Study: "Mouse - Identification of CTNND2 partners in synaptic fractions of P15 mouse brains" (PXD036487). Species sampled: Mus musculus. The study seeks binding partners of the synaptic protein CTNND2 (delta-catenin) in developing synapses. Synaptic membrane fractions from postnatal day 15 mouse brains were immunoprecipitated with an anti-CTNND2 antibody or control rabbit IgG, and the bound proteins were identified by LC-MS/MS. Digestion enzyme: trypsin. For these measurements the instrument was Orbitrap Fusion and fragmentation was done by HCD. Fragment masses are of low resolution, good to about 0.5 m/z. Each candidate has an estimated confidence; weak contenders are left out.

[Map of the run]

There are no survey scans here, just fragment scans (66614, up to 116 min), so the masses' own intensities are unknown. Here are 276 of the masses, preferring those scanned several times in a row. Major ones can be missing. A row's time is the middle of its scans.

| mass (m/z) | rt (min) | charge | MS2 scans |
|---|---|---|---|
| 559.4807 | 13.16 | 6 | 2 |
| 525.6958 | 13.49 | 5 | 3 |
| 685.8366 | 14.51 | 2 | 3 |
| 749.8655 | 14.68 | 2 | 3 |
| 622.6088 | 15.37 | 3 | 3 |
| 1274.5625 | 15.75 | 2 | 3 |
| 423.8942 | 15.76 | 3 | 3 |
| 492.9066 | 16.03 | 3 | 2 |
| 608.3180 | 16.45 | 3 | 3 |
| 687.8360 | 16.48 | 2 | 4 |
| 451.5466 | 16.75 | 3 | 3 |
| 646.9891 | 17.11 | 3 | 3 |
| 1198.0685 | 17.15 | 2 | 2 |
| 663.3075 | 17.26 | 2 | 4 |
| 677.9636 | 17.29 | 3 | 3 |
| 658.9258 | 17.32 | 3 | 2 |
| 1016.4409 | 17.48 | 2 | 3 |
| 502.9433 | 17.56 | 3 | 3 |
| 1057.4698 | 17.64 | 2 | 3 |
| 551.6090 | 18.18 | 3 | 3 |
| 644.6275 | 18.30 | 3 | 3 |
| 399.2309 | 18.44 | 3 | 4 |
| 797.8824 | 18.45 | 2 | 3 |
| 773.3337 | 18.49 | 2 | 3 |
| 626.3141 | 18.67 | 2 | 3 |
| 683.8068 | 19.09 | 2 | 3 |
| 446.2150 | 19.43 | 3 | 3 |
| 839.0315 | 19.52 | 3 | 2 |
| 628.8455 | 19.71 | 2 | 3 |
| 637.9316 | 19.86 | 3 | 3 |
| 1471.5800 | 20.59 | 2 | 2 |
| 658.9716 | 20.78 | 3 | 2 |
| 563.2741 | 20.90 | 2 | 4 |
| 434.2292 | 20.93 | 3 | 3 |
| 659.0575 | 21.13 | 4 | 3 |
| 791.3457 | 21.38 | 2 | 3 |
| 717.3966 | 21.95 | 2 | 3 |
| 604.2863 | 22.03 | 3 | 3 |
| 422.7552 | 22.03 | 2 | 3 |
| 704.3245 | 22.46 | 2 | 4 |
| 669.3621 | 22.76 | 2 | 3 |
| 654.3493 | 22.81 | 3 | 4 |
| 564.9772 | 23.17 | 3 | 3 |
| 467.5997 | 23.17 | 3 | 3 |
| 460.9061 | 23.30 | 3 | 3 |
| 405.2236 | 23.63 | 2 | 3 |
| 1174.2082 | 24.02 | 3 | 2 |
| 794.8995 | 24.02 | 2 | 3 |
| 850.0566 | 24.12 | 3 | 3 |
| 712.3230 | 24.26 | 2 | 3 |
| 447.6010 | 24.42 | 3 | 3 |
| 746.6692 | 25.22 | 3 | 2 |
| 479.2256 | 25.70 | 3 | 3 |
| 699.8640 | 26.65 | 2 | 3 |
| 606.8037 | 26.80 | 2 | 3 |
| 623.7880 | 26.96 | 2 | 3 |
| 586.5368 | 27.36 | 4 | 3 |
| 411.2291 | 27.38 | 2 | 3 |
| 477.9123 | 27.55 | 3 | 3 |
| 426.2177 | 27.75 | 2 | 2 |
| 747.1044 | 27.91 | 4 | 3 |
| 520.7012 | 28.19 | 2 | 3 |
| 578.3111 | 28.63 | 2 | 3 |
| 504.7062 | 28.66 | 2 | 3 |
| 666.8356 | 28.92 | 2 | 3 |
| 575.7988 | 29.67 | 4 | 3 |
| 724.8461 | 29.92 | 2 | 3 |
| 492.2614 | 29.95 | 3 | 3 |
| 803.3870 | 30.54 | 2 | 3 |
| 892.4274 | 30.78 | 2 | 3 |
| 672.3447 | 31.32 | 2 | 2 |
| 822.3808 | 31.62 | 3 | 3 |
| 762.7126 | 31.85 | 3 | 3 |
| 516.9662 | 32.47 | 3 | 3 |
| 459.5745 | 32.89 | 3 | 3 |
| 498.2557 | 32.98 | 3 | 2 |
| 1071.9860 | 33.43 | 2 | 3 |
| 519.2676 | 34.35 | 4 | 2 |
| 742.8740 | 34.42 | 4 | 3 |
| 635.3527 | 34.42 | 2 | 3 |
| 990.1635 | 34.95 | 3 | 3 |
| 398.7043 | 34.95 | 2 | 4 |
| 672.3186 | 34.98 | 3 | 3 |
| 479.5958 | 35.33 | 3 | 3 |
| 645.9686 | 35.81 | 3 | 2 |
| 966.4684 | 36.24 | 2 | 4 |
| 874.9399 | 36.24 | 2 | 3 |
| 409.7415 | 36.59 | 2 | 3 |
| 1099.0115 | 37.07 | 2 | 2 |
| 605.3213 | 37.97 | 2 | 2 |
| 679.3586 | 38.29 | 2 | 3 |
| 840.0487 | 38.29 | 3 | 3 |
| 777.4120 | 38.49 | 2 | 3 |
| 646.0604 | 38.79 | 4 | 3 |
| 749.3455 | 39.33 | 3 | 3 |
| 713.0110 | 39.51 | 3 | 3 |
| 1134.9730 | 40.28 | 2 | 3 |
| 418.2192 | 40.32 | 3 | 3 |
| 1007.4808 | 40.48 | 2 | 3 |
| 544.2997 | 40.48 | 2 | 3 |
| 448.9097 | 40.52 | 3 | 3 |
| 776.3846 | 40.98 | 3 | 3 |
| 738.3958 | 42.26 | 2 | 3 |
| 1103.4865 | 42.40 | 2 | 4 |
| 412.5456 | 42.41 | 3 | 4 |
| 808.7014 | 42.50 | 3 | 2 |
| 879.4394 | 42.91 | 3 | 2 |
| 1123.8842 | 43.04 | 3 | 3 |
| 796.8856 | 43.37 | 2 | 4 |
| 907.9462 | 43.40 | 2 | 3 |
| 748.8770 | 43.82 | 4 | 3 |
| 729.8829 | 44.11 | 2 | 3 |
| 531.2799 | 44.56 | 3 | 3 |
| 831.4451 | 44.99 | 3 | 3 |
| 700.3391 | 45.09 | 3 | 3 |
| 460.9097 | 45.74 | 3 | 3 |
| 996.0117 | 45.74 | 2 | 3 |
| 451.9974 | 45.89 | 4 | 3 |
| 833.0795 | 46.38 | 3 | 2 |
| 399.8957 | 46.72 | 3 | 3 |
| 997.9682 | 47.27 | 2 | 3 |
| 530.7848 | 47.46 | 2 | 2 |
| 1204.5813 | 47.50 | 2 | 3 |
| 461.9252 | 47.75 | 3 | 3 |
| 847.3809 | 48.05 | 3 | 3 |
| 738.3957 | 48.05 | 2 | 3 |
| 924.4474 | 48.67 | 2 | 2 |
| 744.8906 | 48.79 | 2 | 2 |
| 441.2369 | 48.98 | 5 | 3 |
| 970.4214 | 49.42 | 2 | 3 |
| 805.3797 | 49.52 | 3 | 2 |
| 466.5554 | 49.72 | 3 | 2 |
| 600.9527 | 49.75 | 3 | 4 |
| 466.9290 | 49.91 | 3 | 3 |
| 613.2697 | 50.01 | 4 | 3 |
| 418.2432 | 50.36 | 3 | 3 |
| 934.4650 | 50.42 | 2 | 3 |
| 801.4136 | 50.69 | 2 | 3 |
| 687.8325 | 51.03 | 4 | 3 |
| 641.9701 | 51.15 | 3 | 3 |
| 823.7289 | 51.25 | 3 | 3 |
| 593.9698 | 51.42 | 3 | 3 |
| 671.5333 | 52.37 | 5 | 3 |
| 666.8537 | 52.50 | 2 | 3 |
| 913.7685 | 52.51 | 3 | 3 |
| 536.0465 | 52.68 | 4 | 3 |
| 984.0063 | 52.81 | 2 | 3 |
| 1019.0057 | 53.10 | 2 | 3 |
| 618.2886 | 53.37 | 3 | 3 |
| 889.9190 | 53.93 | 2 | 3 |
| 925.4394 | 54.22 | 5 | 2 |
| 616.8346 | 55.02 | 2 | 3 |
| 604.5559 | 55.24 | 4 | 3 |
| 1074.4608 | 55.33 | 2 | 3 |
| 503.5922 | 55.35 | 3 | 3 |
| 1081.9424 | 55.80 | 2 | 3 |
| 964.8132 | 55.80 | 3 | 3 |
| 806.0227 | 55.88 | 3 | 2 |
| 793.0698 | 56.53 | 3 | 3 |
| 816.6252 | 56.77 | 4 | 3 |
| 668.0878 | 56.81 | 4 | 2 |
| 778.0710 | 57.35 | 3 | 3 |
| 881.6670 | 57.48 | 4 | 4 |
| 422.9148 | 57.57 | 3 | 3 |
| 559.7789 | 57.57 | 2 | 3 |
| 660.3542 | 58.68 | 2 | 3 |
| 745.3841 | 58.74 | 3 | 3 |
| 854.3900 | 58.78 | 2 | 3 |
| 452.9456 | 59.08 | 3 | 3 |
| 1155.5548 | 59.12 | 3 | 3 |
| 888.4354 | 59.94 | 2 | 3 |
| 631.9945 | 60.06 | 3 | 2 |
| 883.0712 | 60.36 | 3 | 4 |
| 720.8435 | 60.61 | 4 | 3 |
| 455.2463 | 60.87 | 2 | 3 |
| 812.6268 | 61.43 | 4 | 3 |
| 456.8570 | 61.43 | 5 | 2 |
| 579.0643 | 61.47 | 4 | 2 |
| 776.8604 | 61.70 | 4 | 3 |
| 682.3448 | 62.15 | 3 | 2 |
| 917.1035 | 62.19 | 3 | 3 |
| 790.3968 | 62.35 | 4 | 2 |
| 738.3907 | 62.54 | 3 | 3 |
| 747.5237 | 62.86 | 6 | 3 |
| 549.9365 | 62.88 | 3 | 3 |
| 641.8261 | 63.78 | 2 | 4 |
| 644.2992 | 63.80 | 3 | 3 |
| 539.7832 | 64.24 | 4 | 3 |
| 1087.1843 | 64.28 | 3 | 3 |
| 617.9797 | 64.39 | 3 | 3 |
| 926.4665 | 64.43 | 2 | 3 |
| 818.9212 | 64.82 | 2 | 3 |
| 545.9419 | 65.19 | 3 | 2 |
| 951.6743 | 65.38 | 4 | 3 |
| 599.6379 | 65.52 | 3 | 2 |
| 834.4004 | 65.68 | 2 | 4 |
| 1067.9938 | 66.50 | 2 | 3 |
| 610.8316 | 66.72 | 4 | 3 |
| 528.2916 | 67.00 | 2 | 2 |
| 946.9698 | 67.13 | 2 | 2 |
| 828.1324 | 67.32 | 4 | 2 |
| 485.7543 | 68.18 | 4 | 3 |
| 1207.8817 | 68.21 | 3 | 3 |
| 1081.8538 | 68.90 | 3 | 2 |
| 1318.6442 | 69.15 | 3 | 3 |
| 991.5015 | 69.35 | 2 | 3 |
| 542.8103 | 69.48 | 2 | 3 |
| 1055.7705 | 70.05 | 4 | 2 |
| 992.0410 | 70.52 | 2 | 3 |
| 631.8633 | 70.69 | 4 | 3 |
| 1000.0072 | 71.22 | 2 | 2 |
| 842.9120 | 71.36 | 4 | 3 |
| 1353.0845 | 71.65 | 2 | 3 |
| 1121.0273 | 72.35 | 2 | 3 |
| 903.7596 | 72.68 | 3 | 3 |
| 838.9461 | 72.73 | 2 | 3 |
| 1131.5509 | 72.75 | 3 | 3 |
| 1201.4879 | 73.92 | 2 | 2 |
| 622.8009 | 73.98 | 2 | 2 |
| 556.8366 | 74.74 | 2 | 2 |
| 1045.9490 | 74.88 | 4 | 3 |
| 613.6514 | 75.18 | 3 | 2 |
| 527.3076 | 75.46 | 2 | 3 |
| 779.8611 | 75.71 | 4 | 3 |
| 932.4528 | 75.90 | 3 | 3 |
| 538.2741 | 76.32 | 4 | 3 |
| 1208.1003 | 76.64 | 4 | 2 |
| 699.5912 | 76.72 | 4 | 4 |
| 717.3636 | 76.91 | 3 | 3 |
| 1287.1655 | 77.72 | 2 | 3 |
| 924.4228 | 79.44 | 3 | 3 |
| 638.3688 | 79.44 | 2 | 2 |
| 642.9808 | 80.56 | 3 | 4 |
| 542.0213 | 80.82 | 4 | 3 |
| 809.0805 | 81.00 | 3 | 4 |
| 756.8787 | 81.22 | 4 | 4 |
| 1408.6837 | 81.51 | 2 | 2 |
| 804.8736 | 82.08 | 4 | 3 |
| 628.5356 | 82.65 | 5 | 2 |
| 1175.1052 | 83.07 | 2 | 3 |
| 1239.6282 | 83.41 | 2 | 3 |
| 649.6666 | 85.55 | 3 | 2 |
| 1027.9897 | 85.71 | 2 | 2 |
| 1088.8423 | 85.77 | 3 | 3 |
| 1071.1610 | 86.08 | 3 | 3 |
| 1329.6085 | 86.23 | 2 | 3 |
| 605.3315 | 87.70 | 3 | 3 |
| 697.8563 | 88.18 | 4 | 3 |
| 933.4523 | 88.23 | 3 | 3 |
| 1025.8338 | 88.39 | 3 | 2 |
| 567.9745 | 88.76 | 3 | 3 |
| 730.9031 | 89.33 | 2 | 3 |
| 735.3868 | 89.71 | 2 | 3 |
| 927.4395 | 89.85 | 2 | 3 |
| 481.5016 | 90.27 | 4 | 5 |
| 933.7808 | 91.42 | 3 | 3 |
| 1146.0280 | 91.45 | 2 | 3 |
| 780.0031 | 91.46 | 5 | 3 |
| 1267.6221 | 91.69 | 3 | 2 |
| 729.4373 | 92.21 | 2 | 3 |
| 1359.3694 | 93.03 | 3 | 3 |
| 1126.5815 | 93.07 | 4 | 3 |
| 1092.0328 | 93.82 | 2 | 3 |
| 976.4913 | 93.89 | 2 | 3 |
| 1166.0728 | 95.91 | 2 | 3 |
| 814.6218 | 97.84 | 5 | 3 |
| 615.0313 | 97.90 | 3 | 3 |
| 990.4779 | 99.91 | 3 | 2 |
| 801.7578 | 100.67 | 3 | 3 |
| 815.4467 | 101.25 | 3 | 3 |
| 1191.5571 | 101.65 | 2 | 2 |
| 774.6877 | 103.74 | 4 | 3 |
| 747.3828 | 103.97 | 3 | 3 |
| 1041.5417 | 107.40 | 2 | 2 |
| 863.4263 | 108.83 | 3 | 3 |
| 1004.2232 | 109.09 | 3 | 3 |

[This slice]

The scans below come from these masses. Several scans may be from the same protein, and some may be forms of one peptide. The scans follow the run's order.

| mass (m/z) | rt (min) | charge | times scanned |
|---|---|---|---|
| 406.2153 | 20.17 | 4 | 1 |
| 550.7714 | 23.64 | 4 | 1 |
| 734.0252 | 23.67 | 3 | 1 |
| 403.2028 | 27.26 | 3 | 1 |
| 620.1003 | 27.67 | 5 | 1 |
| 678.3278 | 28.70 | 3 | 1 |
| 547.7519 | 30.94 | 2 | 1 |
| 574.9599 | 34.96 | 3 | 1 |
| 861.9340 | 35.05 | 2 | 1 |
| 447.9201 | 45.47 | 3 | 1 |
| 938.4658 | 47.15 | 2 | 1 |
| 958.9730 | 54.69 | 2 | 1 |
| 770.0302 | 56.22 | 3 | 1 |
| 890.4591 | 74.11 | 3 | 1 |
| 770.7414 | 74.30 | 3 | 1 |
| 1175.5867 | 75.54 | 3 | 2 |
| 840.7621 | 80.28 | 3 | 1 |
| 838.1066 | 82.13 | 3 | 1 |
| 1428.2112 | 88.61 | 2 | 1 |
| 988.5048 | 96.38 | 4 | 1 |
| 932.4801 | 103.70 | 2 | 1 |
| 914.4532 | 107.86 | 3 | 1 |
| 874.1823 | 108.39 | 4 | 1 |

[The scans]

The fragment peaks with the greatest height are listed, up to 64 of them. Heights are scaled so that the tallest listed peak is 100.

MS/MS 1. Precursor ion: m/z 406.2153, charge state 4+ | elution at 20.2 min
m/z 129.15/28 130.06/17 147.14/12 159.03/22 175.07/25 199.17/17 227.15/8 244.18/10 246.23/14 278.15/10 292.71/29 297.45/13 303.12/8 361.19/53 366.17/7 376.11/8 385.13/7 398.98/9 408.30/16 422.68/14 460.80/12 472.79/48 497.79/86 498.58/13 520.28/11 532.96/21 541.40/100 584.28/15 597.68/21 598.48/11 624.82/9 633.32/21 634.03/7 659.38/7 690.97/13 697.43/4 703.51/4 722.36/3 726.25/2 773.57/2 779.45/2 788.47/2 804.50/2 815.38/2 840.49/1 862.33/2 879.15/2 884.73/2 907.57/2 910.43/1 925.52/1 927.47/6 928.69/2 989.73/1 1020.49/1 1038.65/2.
Identified fragments: {"y1": 175.07, "y2": 303.12, "y5": 659.38, "y6": 815.38, "y6(2+)": 408.30, "y7(2+)": 472.79, "y8(3+)": 361.19, "y9(2+)": 597.68, "y10(2+)": 633.32, "y10(3+)": 422.68, "y11(2+)": 690.97, "y7-NH3": 927.47, "y12-H2O(3+)": 497.79, "y8(2+) or b5": 541.40}
Suggested sequence: LQDALHERDQLQR
Probability: 99%

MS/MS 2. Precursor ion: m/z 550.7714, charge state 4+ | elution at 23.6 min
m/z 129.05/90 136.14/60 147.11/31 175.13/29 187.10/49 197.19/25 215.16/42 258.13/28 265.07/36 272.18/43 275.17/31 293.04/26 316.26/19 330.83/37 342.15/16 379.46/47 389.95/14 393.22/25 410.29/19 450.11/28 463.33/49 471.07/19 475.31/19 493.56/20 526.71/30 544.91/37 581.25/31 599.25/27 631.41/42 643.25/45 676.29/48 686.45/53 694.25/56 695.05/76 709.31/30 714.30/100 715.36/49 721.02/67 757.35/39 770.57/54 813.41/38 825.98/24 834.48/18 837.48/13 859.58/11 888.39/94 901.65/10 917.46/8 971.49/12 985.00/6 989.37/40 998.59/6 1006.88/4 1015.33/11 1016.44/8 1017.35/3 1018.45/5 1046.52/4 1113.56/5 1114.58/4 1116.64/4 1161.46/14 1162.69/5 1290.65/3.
Identified fragments: {"y1": 147.11, "y2": 275.17, "y3": 389.95, "y6": 676.29, "y8": 917.46, "y9": 1046.52, "y10": 1161.46, "y10(2+)": 581.25, "y11": 1290.65, "y12(2+)": 694.25, "y12(3+)": 463.33, "b5": 643.25, "b6": 714.30, "b7": 813.41, "y1-H2O": 129.05, "y18-H2O(2+)": 998.59, "b18-H2O(2+)": 1018.45, "b6 13C": 715.36}
Suggested sequence: WRNGEAVPEDEQISAKDQK
Probability: 99%

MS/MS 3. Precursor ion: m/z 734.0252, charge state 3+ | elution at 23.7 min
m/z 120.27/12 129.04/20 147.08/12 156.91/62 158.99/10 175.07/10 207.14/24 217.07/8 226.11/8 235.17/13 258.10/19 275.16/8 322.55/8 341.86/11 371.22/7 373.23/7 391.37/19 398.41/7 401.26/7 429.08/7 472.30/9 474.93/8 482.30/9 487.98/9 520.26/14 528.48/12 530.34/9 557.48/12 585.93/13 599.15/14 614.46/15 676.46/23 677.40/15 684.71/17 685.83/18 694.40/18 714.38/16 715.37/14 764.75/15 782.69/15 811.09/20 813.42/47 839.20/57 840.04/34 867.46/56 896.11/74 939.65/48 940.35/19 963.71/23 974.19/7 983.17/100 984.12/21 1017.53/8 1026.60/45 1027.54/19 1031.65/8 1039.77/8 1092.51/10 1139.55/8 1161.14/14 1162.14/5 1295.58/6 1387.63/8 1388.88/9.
Same neutral mass as scan 2, at another charge and at about the same time. The peaks in common include scan 2's b6, b7, y1, y2, y6 and y12(2+).
Identified fragments: {"y1": 147.08, "y2": 275.16, "y6": 676.46, "y12": 1387.63, "y12(2+)": 694.40, "b5(2+)": 322.55, "b6": 714.38, "b7": 813.42, "b17(2+)": 963.71, "y1-H2O": 129.04, "y3-NH3": 373.23, "a3": 429.08, "y2-NH3 or b4(2+)": 258.10, "b9(2+) or y14(3+)": 520.26, "immonium W": 158.99}
Suggested sequence: WRNGEAVPEDEQISAKDQK
Probability: 90%

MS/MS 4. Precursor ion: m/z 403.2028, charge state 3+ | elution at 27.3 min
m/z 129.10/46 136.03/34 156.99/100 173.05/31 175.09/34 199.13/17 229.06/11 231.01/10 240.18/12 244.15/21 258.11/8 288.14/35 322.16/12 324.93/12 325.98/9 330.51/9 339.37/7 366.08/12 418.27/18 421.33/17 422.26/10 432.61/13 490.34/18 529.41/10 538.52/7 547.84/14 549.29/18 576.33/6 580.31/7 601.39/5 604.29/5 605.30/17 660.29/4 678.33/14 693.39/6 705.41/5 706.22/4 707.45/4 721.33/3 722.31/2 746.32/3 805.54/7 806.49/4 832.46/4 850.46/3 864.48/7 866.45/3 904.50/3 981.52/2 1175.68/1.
Identified fragments: {"y1": 175.09, "y2": 322.16, "y3": 421.33, "y4": 549.29, "y5": 678.33, "y7": 864.48, "y7(2+)": 432.61, "y8(2+)": 490.34, "y9(2+)": 547.84, "b2": 229.06, "b3(2+)": 173.05, "y1-H2O": 156.99, "y5-H2O": 660.29, "b6(2+) or y5-H2O(2+)": 330.51}
Suggested sequence: LDDGEEKVFR
Probability: 99%

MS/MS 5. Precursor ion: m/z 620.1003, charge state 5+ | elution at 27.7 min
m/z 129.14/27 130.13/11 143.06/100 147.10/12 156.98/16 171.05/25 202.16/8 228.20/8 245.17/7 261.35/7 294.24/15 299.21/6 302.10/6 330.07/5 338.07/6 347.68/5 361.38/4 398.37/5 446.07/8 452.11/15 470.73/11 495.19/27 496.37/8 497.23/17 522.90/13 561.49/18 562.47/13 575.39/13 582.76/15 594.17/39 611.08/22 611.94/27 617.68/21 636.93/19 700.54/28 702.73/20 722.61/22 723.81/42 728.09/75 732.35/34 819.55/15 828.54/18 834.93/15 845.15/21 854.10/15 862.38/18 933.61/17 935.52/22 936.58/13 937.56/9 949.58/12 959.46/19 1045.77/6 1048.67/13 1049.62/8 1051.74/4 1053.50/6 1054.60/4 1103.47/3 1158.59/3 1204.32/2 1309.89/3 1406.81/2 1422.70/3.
Identified fragments: {"y1": 147.10, "y2": 294.24, "y4": 495.19, "y5": 594.17, "y8": 935.52, "y9": 1048.67, "y11(2+)": 636.93, "y15(2+)": 845.15, "y19(2+)": 1051.74, "y25(3+)": 933.61, "b2": 171.05, "b3": 299.21, "y1-H2O": 129.14, "b8-H2O": 862.38, "a2": 143.06, "y4 13C": 496.37, "y8 13C": 936.58, "y9 13C": 1049.62}
Suggested sequence: AVQNSSRHDGKEVDEGDSHLNVQVSNFK
Probability: 90%

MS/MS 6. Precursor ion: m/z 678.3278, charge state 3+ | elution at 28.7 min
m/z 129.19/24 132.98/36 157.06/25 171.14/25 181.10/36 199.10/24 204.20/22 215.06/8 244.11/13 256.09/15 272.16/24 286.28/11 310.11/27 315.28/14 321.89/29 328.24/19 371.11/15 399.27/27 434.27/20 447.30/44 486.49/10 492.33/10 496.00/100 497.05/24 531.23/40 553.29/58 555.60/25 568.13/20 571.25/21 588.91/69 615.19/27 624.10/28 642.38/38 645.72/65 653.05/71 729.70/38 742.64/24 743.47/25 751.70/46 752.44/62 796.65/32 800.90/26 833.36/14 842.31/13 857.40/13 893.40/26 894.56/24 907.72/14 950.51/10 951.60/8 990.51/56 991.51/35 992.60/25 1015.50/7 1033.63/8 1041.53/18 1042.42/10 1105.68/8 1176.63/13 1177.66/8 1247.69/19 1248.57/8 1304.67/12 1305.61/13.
Identified fragments: {"y1": 132.98, "y2": 204.20, "y4": 434.27, "y5": 531.23, "y7": 729.70, "y9": 857.40, "y11": 1041.53, "b10": 1105.68, "b10(2+)": 553.29, "b11": 1176.63, "b11(2+)": 588.91, "b12": 1247.69, "b13": 1304.67, "b13(2+)": 653.05, "b15(2+)": 751.70, "y3-H2O": 315.28, "y11 13C": 1042.42, "b11 13C": 1177.66, "b12 13C": 1248.57}
Suggested sequence: HSNPRAEAELAAGPTPTEAN
Probability: 90%

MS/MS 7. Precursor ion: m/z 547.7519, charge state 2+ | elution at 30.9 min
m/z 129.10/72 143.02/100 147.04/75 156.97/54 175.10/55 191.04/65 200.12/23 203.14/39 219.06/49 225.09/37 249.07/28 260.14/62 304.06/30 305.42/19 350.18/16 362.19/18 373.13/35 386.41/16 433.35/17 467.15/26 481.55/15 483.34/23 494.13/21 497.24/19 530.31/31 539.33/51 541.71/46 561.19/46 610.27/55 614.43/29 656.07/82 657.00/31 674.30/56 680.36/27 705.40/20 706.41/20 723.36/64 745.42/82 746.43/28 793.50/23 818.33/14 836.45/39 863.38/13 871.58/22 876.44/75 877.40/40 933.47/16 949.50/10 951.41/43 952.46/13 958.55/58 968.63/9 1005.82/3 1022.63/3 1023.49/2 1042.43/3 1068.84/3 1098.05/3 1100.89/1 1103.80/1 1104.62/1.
Identified fragments: {"y1": 175.10, "y2": 304.06, "y3": 433.35, "y4": 561.19, "y5": 674.30, "y6": 745.42, "y6(2+)": 373.13, "y7": 876.44, "b2": 219.06, "b3": 350.18, "a2": 191.04, "y6 13C": 746.43, "y7 13C": 877.40}
Suggested sequence: SMMALQEER
Probability: 99%

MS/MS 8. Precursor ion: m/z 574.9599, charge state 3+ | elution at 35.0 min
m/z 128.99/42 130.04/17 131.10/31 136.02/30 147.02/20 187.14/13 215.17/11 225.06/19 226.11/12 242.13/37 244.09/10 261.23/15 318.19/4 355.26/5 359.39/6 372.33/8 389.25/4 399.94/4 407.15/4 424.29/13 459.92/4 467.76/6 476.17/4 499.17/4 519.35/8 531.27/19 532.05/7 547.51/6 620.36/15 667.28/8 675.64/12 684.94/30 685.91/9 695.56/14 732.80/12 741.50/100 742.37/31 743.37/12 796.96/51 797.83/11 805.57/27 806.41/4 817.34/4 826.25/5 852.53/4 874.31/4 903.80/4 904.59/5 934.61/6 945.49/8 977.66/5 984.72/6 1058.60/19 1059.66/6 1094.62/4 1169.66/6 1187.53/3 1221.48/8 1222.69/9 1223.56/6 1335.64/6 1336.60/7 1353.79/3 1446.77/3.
Identified fragments: {"y1": 147.02, "y2": 261.23, "y2(2+)": 131.10, "y3": 424.29, "y10(2+)": 620.36, "y11(2+)": 684.94, "y13(2+)": 805.57, "b2": 242.13, "b3": 355.26, "y1-H2O": 128.99, "y2-NH3": 244.09, "y9-NH3": 1094.62, "y9-H2O(2+)": 547.51, "y10-NH3": 1222.69, "b2-NH3": 225.06, "y12-H2O(2+) or y12-NH3(2+)": 732.80, "b6 or y12(2+)": 741.50, "immonium Y": 136.02, "y10-NH3 13C": 1223.56}
Suggested sequence: LQLEQERLSSDYNK
Probability: 99%

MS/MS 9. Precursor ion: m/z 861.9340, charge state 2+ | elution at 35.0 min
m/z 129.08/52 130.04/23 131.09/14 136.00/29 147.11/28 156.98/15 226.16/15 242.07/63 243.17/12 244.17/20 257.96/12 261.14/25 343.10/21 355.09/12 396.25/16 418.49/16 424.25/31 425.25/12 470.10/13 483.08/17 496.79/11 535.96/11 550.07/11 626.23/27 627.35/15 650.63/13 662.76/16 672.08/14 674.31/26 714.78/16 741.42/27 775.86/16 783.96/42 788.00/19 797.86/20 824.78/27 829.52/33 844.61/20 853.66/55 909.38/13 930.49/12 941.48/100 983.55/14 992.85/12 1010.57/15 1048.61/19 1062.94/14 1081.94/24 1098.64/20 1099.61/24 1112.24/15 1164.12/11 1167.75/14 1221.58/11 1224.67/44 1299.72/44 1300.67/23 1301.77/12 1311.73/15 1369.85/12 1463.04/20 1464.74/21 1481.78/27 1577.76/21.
Same neutral mass as scan 8, in a different charge state and at about the same time. Shared peaks include scan 8's b2, y1, y2 and y3.
Identified fragments: {"y1": 147.11, "y2": 261.14, "y3": 424.25, "y5": 626.23, "y12": 1481.78, "b2": 242.07, "b6": 741.42, "b8": 1010.57, "b11": 1299.72, "y1-H2O": 129.08, "y2-NH3": 244.17, "y10-H2O": 1221.58, "y12-NH3": 1464.74, "immonium Y": 136.00, "y3 13C": 425.25, "b11 13C": 1300.67}
Suggested sequence: LQLEQERLSSDYNK
Probability: 99%

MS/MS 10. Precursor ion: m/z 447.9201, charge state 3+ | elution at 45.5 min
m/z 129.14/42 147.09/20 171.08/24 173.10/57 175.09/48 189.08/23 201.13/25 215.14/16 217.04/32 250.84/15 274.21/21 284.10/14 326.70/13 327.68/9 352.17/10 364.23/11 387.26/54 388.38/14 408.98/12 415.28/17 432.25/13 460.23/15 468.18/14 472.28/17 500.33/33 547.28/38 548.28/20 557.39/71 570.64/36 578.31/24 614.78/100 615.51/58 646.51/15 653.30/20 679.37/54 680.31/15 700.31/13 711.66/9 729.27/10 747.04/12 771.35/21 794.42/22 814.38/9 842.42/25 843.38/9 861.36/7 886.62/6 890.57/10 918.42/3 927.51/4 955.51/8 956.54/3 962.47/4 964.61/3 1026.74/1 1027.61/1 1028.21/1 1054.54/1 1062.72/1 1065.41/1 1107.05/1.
Identified fragments: {"y1": 175.09, "y2": 274.21, "y3": 387.26, "y4": 500.33, "y4(2+)": 250.84, "y8": 886.62, "y10(2+)": 557.39, "y11(2+)": 614.78, "b6": 700.31, "b7": 771.35, "b8": 842.42, "b9": 955.51, "a2": 201.13, "a9": 927.51, "y3 13C": 388.38, "b8 13C": 843.38, "b9 13C": 956.54}
Suggested sequence: IDAREDAAILVR
Probability: 99%

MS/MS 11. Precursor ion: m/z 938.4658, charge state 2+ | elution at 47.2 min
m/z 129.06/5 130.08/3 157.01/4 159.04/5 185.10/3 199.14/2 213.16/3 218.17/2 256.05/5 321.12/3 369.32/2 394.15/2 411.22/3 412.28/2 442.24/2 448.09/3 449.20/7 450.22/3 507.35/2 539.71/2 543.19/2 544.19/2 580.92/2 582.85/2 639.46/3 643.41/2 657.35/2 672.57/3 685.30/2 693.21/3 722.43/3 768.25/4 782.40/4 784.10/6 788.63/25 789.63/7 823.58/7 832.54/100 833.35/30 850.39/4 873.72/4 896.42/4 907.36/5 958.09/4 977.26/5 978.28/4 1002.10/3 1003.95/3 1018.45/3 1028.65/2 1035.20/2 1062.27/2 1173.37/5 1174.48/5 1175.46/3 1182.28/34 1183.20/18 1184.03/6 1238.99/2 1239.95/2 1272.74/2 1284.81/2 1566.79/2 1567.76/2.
Identified fragments: {"y2": 218.17, "y3": 321.12, "y7": 768.25, "y8": 896.42, "y14": 1566.79, "y14(2+)": 784.10, "y15(2+)": 832.54, "b2": 213.16, "y1-H2O": 129.06, "a2": 185.10, "y14 13C": 1567.76}
Suggested sequence: VLPPNTTQEQVYNACAK
Probability: 90%

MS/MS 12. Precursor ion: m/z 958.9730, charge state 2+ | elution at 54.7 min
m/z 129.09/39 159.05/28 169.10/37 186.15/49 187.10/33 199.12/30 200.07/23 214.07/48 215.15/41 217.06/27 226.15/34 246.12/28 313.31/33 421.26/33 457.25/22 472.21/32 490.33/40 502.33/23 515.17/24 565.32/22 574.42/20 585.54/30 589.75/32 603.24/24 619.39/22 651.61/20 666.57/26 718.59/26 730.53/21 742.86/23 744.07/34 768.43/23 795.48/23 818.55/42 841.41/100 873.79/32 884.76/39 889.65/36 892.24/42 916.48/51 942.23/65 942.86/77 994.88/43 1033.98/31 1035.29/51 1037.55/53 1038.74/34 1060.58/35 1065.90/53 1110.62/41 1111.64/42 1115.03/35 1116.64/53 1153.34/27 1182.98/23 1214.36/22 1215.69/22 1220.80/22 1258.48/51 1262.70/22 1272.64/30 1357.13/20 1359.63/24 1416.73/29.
Identified fragments: {"y4": 490.33, "y5": 619.39, "y8": 916.48, "y10": 1116.64, "y11": 1215.69, "y12": 1272.64, "y13": 1359.63, "y14": 1416.73, "b2": 214.07, "b3": 313.31, "a2": 186.15}
Suggested sequence: NVVSTGSGVAEPSLEPSMR
Probability: 99%

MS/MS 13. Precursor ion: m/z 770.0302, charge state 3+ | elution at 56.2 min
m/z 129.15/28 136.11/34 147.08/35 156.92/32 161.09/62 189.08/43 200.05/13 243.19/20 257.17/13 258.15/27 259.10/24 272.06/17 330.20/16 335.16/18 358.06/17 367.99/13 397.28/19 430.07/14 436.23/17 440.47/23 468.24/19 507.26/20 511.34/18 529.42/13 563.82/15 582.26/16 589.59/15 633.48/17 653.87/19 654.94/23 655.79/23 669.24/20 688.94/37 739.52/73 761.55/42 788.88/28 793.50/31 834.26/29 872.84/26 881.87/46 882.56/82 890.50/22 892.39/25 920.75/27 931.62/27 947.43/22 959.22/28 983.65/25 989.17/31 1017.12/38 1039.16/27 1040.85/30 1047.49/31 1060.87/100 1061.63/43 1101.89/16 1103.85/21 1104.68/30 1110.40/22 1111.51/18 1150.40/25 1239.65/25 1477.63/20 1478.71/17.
Identified fragments: {"y1": 147.08, "y3": 335.16, "y4": 436.23, "y5": 507.26, "y10": 1110.40, "y11": 1239.65, "y12(2+)": 688.94, "y13": 1477.63, "y13(2+)": 739.52, "y14(2+)": 788.88, "y15(2+)": 881.87, "y16(2+)": 931.62, "y18(2+)": 1017.12, "y19(2+)": 1060.87, "y20(2+)": 1103.85, "b2": 189.08, "y1-H2O": 129.15, "b3-H2O": 258.15, "b5-NH3": 430.07, "b16-H2O(2+)": 892.39, "a2": 161.09, "y10 13C": 1111.51, "y13 13C": 1478.71}
Suggested sequence: TSSGNVWVTHEEMETLATSTK
Probability: 99%

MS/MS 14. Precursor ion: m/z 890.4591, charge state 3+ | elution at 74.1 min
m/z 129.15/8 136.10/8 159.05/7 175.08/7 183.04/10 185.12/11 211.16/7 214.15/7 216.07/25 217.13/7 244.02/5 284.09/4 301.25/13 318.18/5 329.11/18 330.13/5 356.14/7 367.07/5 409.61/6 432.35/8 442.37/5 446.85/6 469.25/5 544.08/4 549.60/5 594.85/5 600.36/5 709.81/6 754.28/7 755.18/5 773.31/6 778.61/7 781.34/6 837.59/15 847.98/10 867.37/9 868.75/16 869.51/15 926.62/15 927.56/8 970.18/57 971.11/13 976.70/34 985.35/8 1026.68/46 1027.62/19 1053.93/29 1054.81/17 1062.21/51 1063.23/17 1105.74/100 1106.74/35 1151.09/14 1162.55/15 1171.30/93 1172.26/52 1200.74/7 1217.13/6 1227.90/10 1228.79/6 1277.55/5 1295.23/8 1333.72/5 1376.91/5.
Identified fragments: {"y1": 175.08, "y8": 867.37, "y13(2+)": 754.28, "y15(2+)": 868.75, "y16(2+)": 926.62, "y17(2+)": 970.18, "y18(2+)": 1026.68, "y19(2+)": 1062.21, "y20(2+)": 1105.74, "y21(2+)": 1171.30, "y22(2+)": 1227.90, "b3": 216.07, "b4": 329.11, "b7-H2O": 600.36, "a4": 301.25, "y21-NH3(2+) or y21-H2O(2+)": 1162.55}
Suggested sequence: SGAIMSALSDTEIQREIGISNALHR
Probability: 99%

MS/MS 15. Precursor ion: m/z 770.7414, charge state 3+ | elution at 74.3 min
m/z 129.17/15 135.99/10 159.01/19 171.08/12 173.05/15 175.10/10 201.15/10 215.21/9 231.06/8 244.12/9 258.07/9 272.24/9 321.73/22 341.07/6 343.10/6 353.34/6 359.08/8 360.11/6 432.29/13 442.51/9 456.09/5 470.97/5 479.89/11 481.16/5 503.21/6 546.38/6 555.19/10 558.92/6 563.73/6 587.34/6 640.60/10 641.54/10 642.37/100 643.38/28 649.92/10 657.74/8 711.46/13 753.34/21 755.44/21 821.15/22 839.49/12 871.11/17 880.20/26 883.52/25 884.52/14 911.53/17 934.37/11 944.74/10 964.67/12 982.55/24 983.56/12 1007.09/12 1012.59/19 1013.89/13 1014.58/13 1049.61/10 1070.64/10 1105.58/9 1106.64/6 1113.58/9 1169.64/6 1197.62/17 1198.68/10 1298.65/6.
Identified fragments: {"y1": 175.10, "y4": 432.29, "y6": 642.37, "y6(2+)": 321.73, "y7": 755.44, "y8(2+)": 442.51, "y9": 1012.59, "y10": 1113.58, "b2": 201.15, "b7": 911.53, "b8": 982.55, "b10(2+)": 563.73, "b11": 1197.62, "b12": 1298.65, "b4-NH3": 503.21, "a11": 1169.64, "a2 or y3(2+)": 173.05, "b12(2+) or y18(3+)": 649.92, "immonium Y": 135.99, "y6 13C": 643.38, "b11 13C": 1198.68}
Suggested sequence: SIYRYDLASGATEQLPLSGLR
Probability: 99%

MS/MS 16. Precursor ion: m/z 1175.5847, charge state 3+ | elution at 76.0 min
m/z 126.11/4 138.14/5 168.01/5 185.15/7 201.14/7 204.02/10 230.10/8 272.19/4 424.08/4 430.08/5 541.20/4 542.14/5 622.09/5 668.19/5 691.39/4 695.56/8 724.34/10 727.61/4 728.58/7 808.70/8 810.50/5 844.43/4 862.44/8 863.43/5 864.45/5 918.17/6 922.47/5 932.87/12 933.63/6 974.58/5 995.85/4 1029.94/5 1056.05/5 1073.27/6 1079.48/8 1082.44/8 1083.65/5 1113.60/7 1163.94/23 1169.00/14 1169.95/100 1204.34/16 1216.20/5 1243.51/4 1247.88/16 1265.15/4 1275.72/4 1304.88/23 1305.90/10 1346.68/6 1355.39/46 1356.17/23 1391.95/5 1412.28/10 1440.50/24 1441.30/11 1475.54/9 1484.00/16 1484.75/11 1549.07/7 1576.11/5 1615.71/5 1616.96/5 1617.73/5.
Identified fragments: {"y2": 272.19, "y11(2+)": 622.09, "y13(2+)": 728.58, "y16(2+)": 918.17, "y17(2+)": 974.58, "y21(2+)": 1169.00, "y22(2+)": 1204.34, "y23(2+)": 1247.88, "y24(2+)": 1304.88, "y25(2+)": 1355.39, "y27(2+)": 1440.50, "y28(2+)": 1484.00, "b2": 230.10, "b4": 430.08, "y6-H2O": 695.56, "y7-H2O": 808.70, "b5-H2O": 541.20, "b5-NH3": 542.14, "precursor-H2O(3+)": 1169.95}
Suggested sequence: QTAEESGITNSASSTLLSEYNVTNNSIALRTPR
Probability: 90%

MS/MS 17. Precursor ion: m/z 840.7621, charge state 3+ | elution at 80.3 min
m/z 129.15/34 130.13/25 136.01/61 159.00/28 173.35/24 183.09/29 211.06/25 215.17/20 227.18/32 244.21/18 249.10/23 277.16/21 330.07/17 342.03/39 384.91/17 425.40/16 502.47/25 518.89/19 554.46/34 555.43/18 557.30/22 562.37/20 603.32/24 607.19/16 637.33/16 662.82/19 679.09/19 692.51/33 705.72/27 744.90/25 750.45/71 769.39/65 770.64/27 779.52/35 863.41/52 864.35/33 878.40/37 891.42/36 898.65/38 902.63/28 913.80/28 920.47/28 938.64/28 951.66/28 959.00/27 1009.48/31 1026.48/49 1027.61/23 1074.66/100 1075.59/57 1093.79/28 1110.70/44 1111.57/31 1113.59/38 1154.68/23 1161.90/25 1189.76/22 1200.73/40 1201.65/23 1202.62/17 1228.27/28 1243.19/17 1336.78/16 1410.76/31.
Identified fragments: {"y6": 750.45, "y7": 863.41, "y8": 1026.48, "y9": 1113.59, "y10": 1200.73, "y12": 1410.76, "y12(2+)": 705.72, "b5": 557.30, "b7": 769.39, "b10": 1110.70, "b6-NH3": 637.33, "immonium Y": 136.01, "y7 13C": 864.35, "y8 13C": 1027.61, "b10 13C": 1111.57, "y10 13C": 1201.65}
Suggested sequence: VRLTSPDPEDPLSSYINANYIR
Probability: 90%

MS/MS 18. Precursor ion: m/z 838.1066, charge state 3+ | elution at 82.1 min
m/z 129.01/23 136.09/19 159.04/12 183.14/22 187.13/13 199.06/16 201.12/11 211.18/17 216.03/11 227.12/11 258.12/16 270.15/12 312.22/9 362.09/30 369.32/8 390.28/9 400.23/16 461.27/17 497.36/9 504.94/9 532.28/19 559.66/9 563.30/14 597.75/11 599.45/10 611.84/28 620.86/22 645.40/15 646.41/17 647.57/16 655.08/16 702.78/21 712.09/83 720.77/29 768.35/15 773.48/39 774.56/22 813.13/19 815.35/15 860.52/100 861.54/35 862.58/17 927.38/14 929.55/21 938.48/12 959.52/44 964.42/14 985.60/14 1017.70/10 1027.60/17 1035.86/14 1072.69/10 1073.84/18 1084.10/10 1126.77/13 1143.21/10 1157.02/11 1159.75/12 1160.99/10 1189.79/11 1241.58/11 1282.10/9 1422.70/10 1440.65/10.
Identified fragments: {"y3": 362.09, "y4": 461.27, "y5": 532.28, "y6": 645.40, "y8": 773.48, "y9": 860.52, "y10": 959.52, "y11": 1072.69, "y12": 1159.75, "b3": 258.12, "b11(2+)": 620.86, "b13": 1440.65, "b13(2+)": 720.77, "b13-H2O": 1422.70, "b13-H2O(2+)": 712.09, "b14-H2O(2+)": 768.35, "b20-H2O(2+)": 1017.70, "a8": 815.35, "immonium Y": 136.09, "y8 13C": 774.56, "y9 13C": 861.54}
Suggested sequence: LGSEENGRYFSLSLVSGALAVSQK
Probability: 90%

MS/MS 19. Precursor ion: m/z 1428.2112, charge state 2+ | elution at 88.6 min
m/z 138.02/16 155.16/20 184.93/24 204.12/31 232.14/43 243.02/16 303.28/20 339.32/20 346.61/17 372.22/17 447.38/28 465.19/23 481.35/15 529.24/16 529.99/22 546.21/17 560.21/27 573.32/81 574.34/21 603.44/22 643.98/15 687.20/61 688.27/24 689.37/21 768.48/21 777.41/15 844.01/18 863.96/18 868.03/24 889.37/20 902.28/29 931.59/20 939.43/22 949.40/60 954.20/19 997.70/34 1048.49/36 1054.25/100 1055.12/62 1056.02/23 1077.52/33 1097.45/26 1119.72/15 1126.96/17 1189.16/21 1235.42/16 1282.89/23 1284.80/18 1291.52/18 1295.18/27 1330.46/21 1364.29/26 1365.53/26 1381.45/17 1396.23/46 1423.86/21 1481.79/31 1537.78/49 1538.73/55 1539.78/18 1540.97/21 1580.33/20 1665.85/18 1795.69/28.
Identified fragments: {"y2": 232.14, "y5": 573.32, "y6": 687.20, "y9": 1048.49, "y14": 1537.78, "y16": 1665.85, "y18(2+)": 954.20, "b4": 465.19, "y7-H2O": 768.48, "b4-H2O": 447.38, "b5-H2O": 560.21, "b9-H2O": 931.59, "y8 or b9": 949.40, "y5 13C": 574.34, "y6 13C": 688.27, "y14 13C": 1538.73}
Suggested sequence: LTYSIVGSQIQGAPASSFVYVNPEDGR
Probability: 90%

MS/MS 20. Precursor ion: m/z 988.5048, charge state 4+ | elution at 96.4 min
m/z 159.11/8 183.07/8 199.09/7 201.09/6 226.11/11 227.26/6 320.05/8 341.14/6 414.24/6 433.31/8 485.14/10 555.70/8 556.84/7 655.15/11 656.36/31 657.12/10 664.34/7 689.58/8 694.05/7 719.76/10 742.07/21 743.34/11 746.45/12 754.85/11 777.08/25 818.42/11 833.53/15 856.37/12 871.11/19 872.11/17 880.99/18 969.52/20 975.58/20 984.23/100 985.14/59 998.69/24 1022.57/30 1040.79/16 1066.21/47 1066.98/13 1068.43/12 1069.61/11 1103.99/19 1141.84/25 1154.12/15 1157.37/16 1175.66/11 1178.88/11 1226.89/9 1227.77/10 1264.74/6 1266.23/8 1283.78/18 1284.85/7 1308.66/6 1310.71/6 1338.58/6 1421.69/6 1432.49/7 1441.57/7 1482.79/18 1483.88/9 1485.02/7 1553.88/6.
Identified fragments: {"y8": 856.37, "y10": 1068.43, "y14": 1482.79, "y14(2+)": 742.07, "y15": 1553.88, "y19(3+)": 656.36, "y20(2+)": 1040.79, "b2": 201.09, "b8": 743.34, "b13": 1308.66, "b14": 1421.69, "b25(2+)": 1283.78, "y12-H2O": 1310.71, "b2-H2O": 183.07, "b15(2+) or y22-H2O(3+)": 754.85, "b36(3+) or b24-NH3(2+)": 1226.89, "immonium W": 159.11, "y14 13C": 1483.88}
Suggested sequence: VTAVDADAGHNAWLSYSLLPQSTAPGLFLVSAHTGEVR
Probability: 90%

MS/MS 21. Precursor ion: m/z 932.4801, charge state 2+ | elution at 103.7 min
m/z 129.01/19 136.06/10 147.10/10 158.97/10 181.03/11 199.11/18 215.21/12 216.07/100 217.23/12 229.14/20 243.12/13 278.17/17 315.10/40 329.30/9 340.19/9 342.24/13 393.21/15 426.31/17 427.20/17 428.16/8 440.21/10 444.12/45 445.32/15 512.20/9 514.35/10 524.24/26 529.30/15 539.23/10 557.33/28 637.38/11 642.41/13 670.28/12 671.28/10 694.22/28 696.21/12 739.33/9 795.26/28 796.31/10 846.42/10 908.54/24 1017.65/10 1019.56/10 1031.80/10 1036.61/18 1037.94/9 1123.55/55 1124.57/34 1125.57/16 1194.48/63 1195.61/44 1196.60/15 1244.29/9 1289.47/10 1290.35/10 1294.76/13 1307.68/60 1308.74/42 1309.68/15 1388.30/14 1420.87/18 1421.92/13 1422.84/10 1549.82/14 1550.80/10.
Identified fragments: {"y1": 147.10, "y2": 278.17, "y3": 393.21, "y4": 524.24, "y5": 637.38, "y6": 694.22, "y7": 795.26, "y8": 908.54, "y9": 1036.61, "y10": 1123.55, "y11": 1194.48, "y12": 1307.68, "y13": 1420.87, "y14": 1549.82, "b2": 216.07, "b3": 315.10, "b4": 444.12, "b5": 557.33, "b6": 670.28, "y1-H2O": 129.01, "y9-NH3": 1019.56, "b2-NH3": 199.11, "b4-H2O": 426.31, "b4-NH3": 427.20, "b5-H2O": 539.23, "a5": 529.30, "a6": 642.41, "b4 13C": 445.32, "y7 13C": 796.31, "y10 13C": 1124.57, "y11 13C": 1195.61, "y12 13C": 1308.74, "y13 13C": 1421.92, "y14 13C": 1550.80}
Suggested sequence: SQVEILASQLTGLMDMK
Probability: 99%

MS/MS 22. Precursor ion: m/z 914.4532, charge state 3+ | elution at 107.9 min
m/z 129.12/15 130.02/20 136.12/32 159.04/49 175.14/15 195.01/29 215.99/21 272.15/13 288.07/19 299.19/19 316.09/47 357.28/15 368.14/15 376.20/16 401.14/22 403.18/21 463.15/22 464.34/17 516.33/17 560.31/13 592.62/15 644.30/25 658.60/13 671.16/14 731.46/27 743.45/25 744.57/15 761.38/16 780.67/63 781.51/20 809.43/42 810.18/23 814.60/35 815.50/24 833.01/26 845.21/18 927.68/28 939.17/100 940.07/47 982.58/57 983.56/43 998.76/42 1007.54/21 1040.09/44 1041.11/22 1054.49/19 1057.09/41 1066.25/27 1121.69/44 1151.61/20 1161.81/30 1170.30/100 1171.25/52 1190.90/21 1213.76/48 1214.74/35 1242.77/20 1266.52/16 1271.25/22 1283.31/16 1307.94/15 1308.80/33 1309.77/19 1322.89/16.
Identified fragments: {"y1": 175.14, "y4": 516.33, "y6": 743.45, "y7": 814.60, "y8": 927.68, "y9": 998.76, "y10": 1161.81, "y11": 1308.80, "y14(2+)": 833.01, "y16(2+)": 939.17, "y17(2+)": 982.58, "y18(2+)": 1040.09, "y19(2+)": 1121.69, "y20(2+)": 1170.30, "y20(3+)": 780.67, "y21(2+)": 1213.76, "b2": 316.09, "b3": 403.18, "immonium Y": 136.12, "immonium W": 159.04, "y6 13C": 744.57, "y11 13C": 1309.77}
Suggested sequence: WESPYDSPDQDLFYAIAVKDLIR
Probability: 99%

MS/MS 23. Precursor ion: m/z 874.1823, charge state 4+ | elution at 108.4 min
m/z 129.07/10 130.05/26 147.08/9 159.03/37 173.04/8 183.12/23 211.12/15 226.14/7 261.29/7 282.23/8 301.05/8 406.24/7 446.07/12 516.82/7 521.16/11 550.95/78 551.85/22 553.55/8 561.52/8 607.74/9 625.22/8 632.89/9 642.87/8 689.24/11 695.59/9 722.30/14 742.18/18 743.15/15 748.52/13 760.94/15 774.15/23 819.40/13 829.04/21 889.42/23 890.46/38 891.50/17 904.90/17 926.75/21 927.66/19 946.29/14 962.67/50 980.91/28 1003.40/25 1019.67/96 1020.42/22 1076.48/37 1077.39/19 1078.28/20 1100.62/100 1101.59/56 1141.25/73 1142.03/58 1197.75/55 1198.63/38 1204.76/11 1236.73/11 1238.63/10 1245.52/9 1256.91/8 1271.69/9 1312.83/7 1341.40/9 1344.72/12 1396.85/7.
Identified fragments: {"y1": 147.08, "y3": 406.24, "y4": 521.16, "y4(2+)": 261.29, "y6": 748.52, "y7": 819.40, "y8": 890.46, "y8(2+)": 446.07, "y9": 1003.40, "y10": 1100.62, "y10(2+)": 550.95, "b13(2+)": 829.04, "b15(2+)": 926.75, "b16(2+)": 962.67, "b17(2+)": 1019.67, "b18(3+)": 742.18, "b19(2+)": 1141.25, "b20(2+)": 1197.75, "y1-H2O": 129.07, "y1-NH3": 130.05, "a10": 1238.63, "immonium W": 159.03, "y8 13C": 891.50, "y10 13C": 1101.59}
Suggested sequence: DFRDYLMSTHFWGPVANWGLPIAAINDMKK
Probability: 99%

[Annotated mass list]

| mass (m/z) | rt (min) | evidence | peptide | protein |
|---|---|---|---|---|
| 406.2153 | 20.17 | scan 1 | LQDALHERDQLQR | Ppfia4 |
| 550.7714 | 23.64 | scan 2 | WRNGEAVPEDEQISAKDQK | Kif5c |
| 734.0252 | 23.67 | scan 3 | WRNGEAVPEDEQISAKDQK | Kif5c |
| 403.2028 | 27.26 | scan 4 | LDDGEEKVFR | Ppfia4 |
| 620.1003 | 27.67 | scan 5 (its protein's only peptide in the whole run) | AVQNSSRHDGKEVDEGDSHLNVQVSNFK | Mtdh (rests on one peptide) |
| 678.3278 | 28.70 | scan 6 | HSNPRAEAELAAGPTPTEAN | Rftn1 |
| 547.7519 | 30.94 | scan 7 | SMMALQEER | Ahi1 |
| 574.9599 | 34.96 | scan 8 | LQLEQERLSSDYNK | Kif5c |
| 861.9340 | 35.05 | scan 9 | LQLEQERLSSDYNK | Kif5c |
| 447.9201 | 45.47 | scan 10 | IDAREDAAILVR | Ahi1 |
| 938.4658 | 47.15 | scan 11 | VLPPNTTQEQVYNACAK | Kif5c |
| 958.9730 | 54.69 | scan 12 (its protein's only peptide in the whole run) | NVVSTGSGVAEPSLEPSMR | Gpr176 (rests on one peptide) |
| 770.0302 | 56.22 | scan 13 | TSSGNVWVTHEEMETLATSTK | Ppfia4 |
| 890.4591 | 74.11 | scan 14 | SGAIMSALSDTEIQREIGISNALHR | Ppfia4 |
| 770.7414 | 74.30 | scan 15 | SIYRYDLASGATEQLPLSGLR | Sorl1 |
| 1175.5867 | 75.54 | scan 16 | QTAEESGITNSASSTLLSEYNVTNNSIALRTPR | Cdc5l |
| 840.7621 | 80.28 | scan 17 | VRLTSPDPEDPLSSYINANYIR | Ptpn5 |
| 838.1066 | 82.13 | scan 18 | LGSEENGRYFSLSLVSGALAVSQK | Pcdhgc5 |
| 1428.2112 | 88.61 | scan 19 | LTYSIVGSQIQGAPASSFVYVNPEDGR | Pcdhgc5 |
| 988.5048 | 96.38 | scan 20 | VTAVDADAGHNAWLSYSLLPQSTAPGLFLVSAHTGEVR | Pcdhgc5 |
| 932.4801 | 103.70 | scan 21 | SQVEILASQLTGLMDMK | Sorl1 |
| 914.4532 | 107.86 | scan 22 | WESPYDSPDQDLFYAIAVKDLIR | Sorl1 |
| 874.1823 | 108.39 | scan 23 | DFRDYLMSTHFWGPVANWGLPIAAINDMKK | Mpc1 |

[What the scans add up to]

- Scans 1, 4, 13 and 14: 4 peptides of Liprin-alpha 4 (Ppfia4, B8QI36). These scans cover residues 58-70, 858-882, 906-926 and 1107-1116 of its 1187 residues.
- Scans 2, 3, 8, 9 and 11: 3 peptides of Kinesin heavy chain isoform 5C (Kif5c, P28738). These scans cover residues 52-68, 370-388 and 741-754 of its 956 residues.
- Scans 7 and 10: 2 peptides of Jouberin (Ahi1, Q8K3E5). These scans cover residues 399-407 and 577-588 of its 1047 residues.
- Scans 15, 21 and 22: 3 peptides of Sortilin-related receptor (Sorl1, O88307). These scans cover residues 768-788, 992-1008 and 1953-1975 of its 2215 residues.
- Scans 18, 19 and 20: 3 peptides of Protocadherin gamma-C5 (Pcdhgc5, Q91XW9). These scans cover residues 66-89, 489-515 and 592-629 of its 944 residues.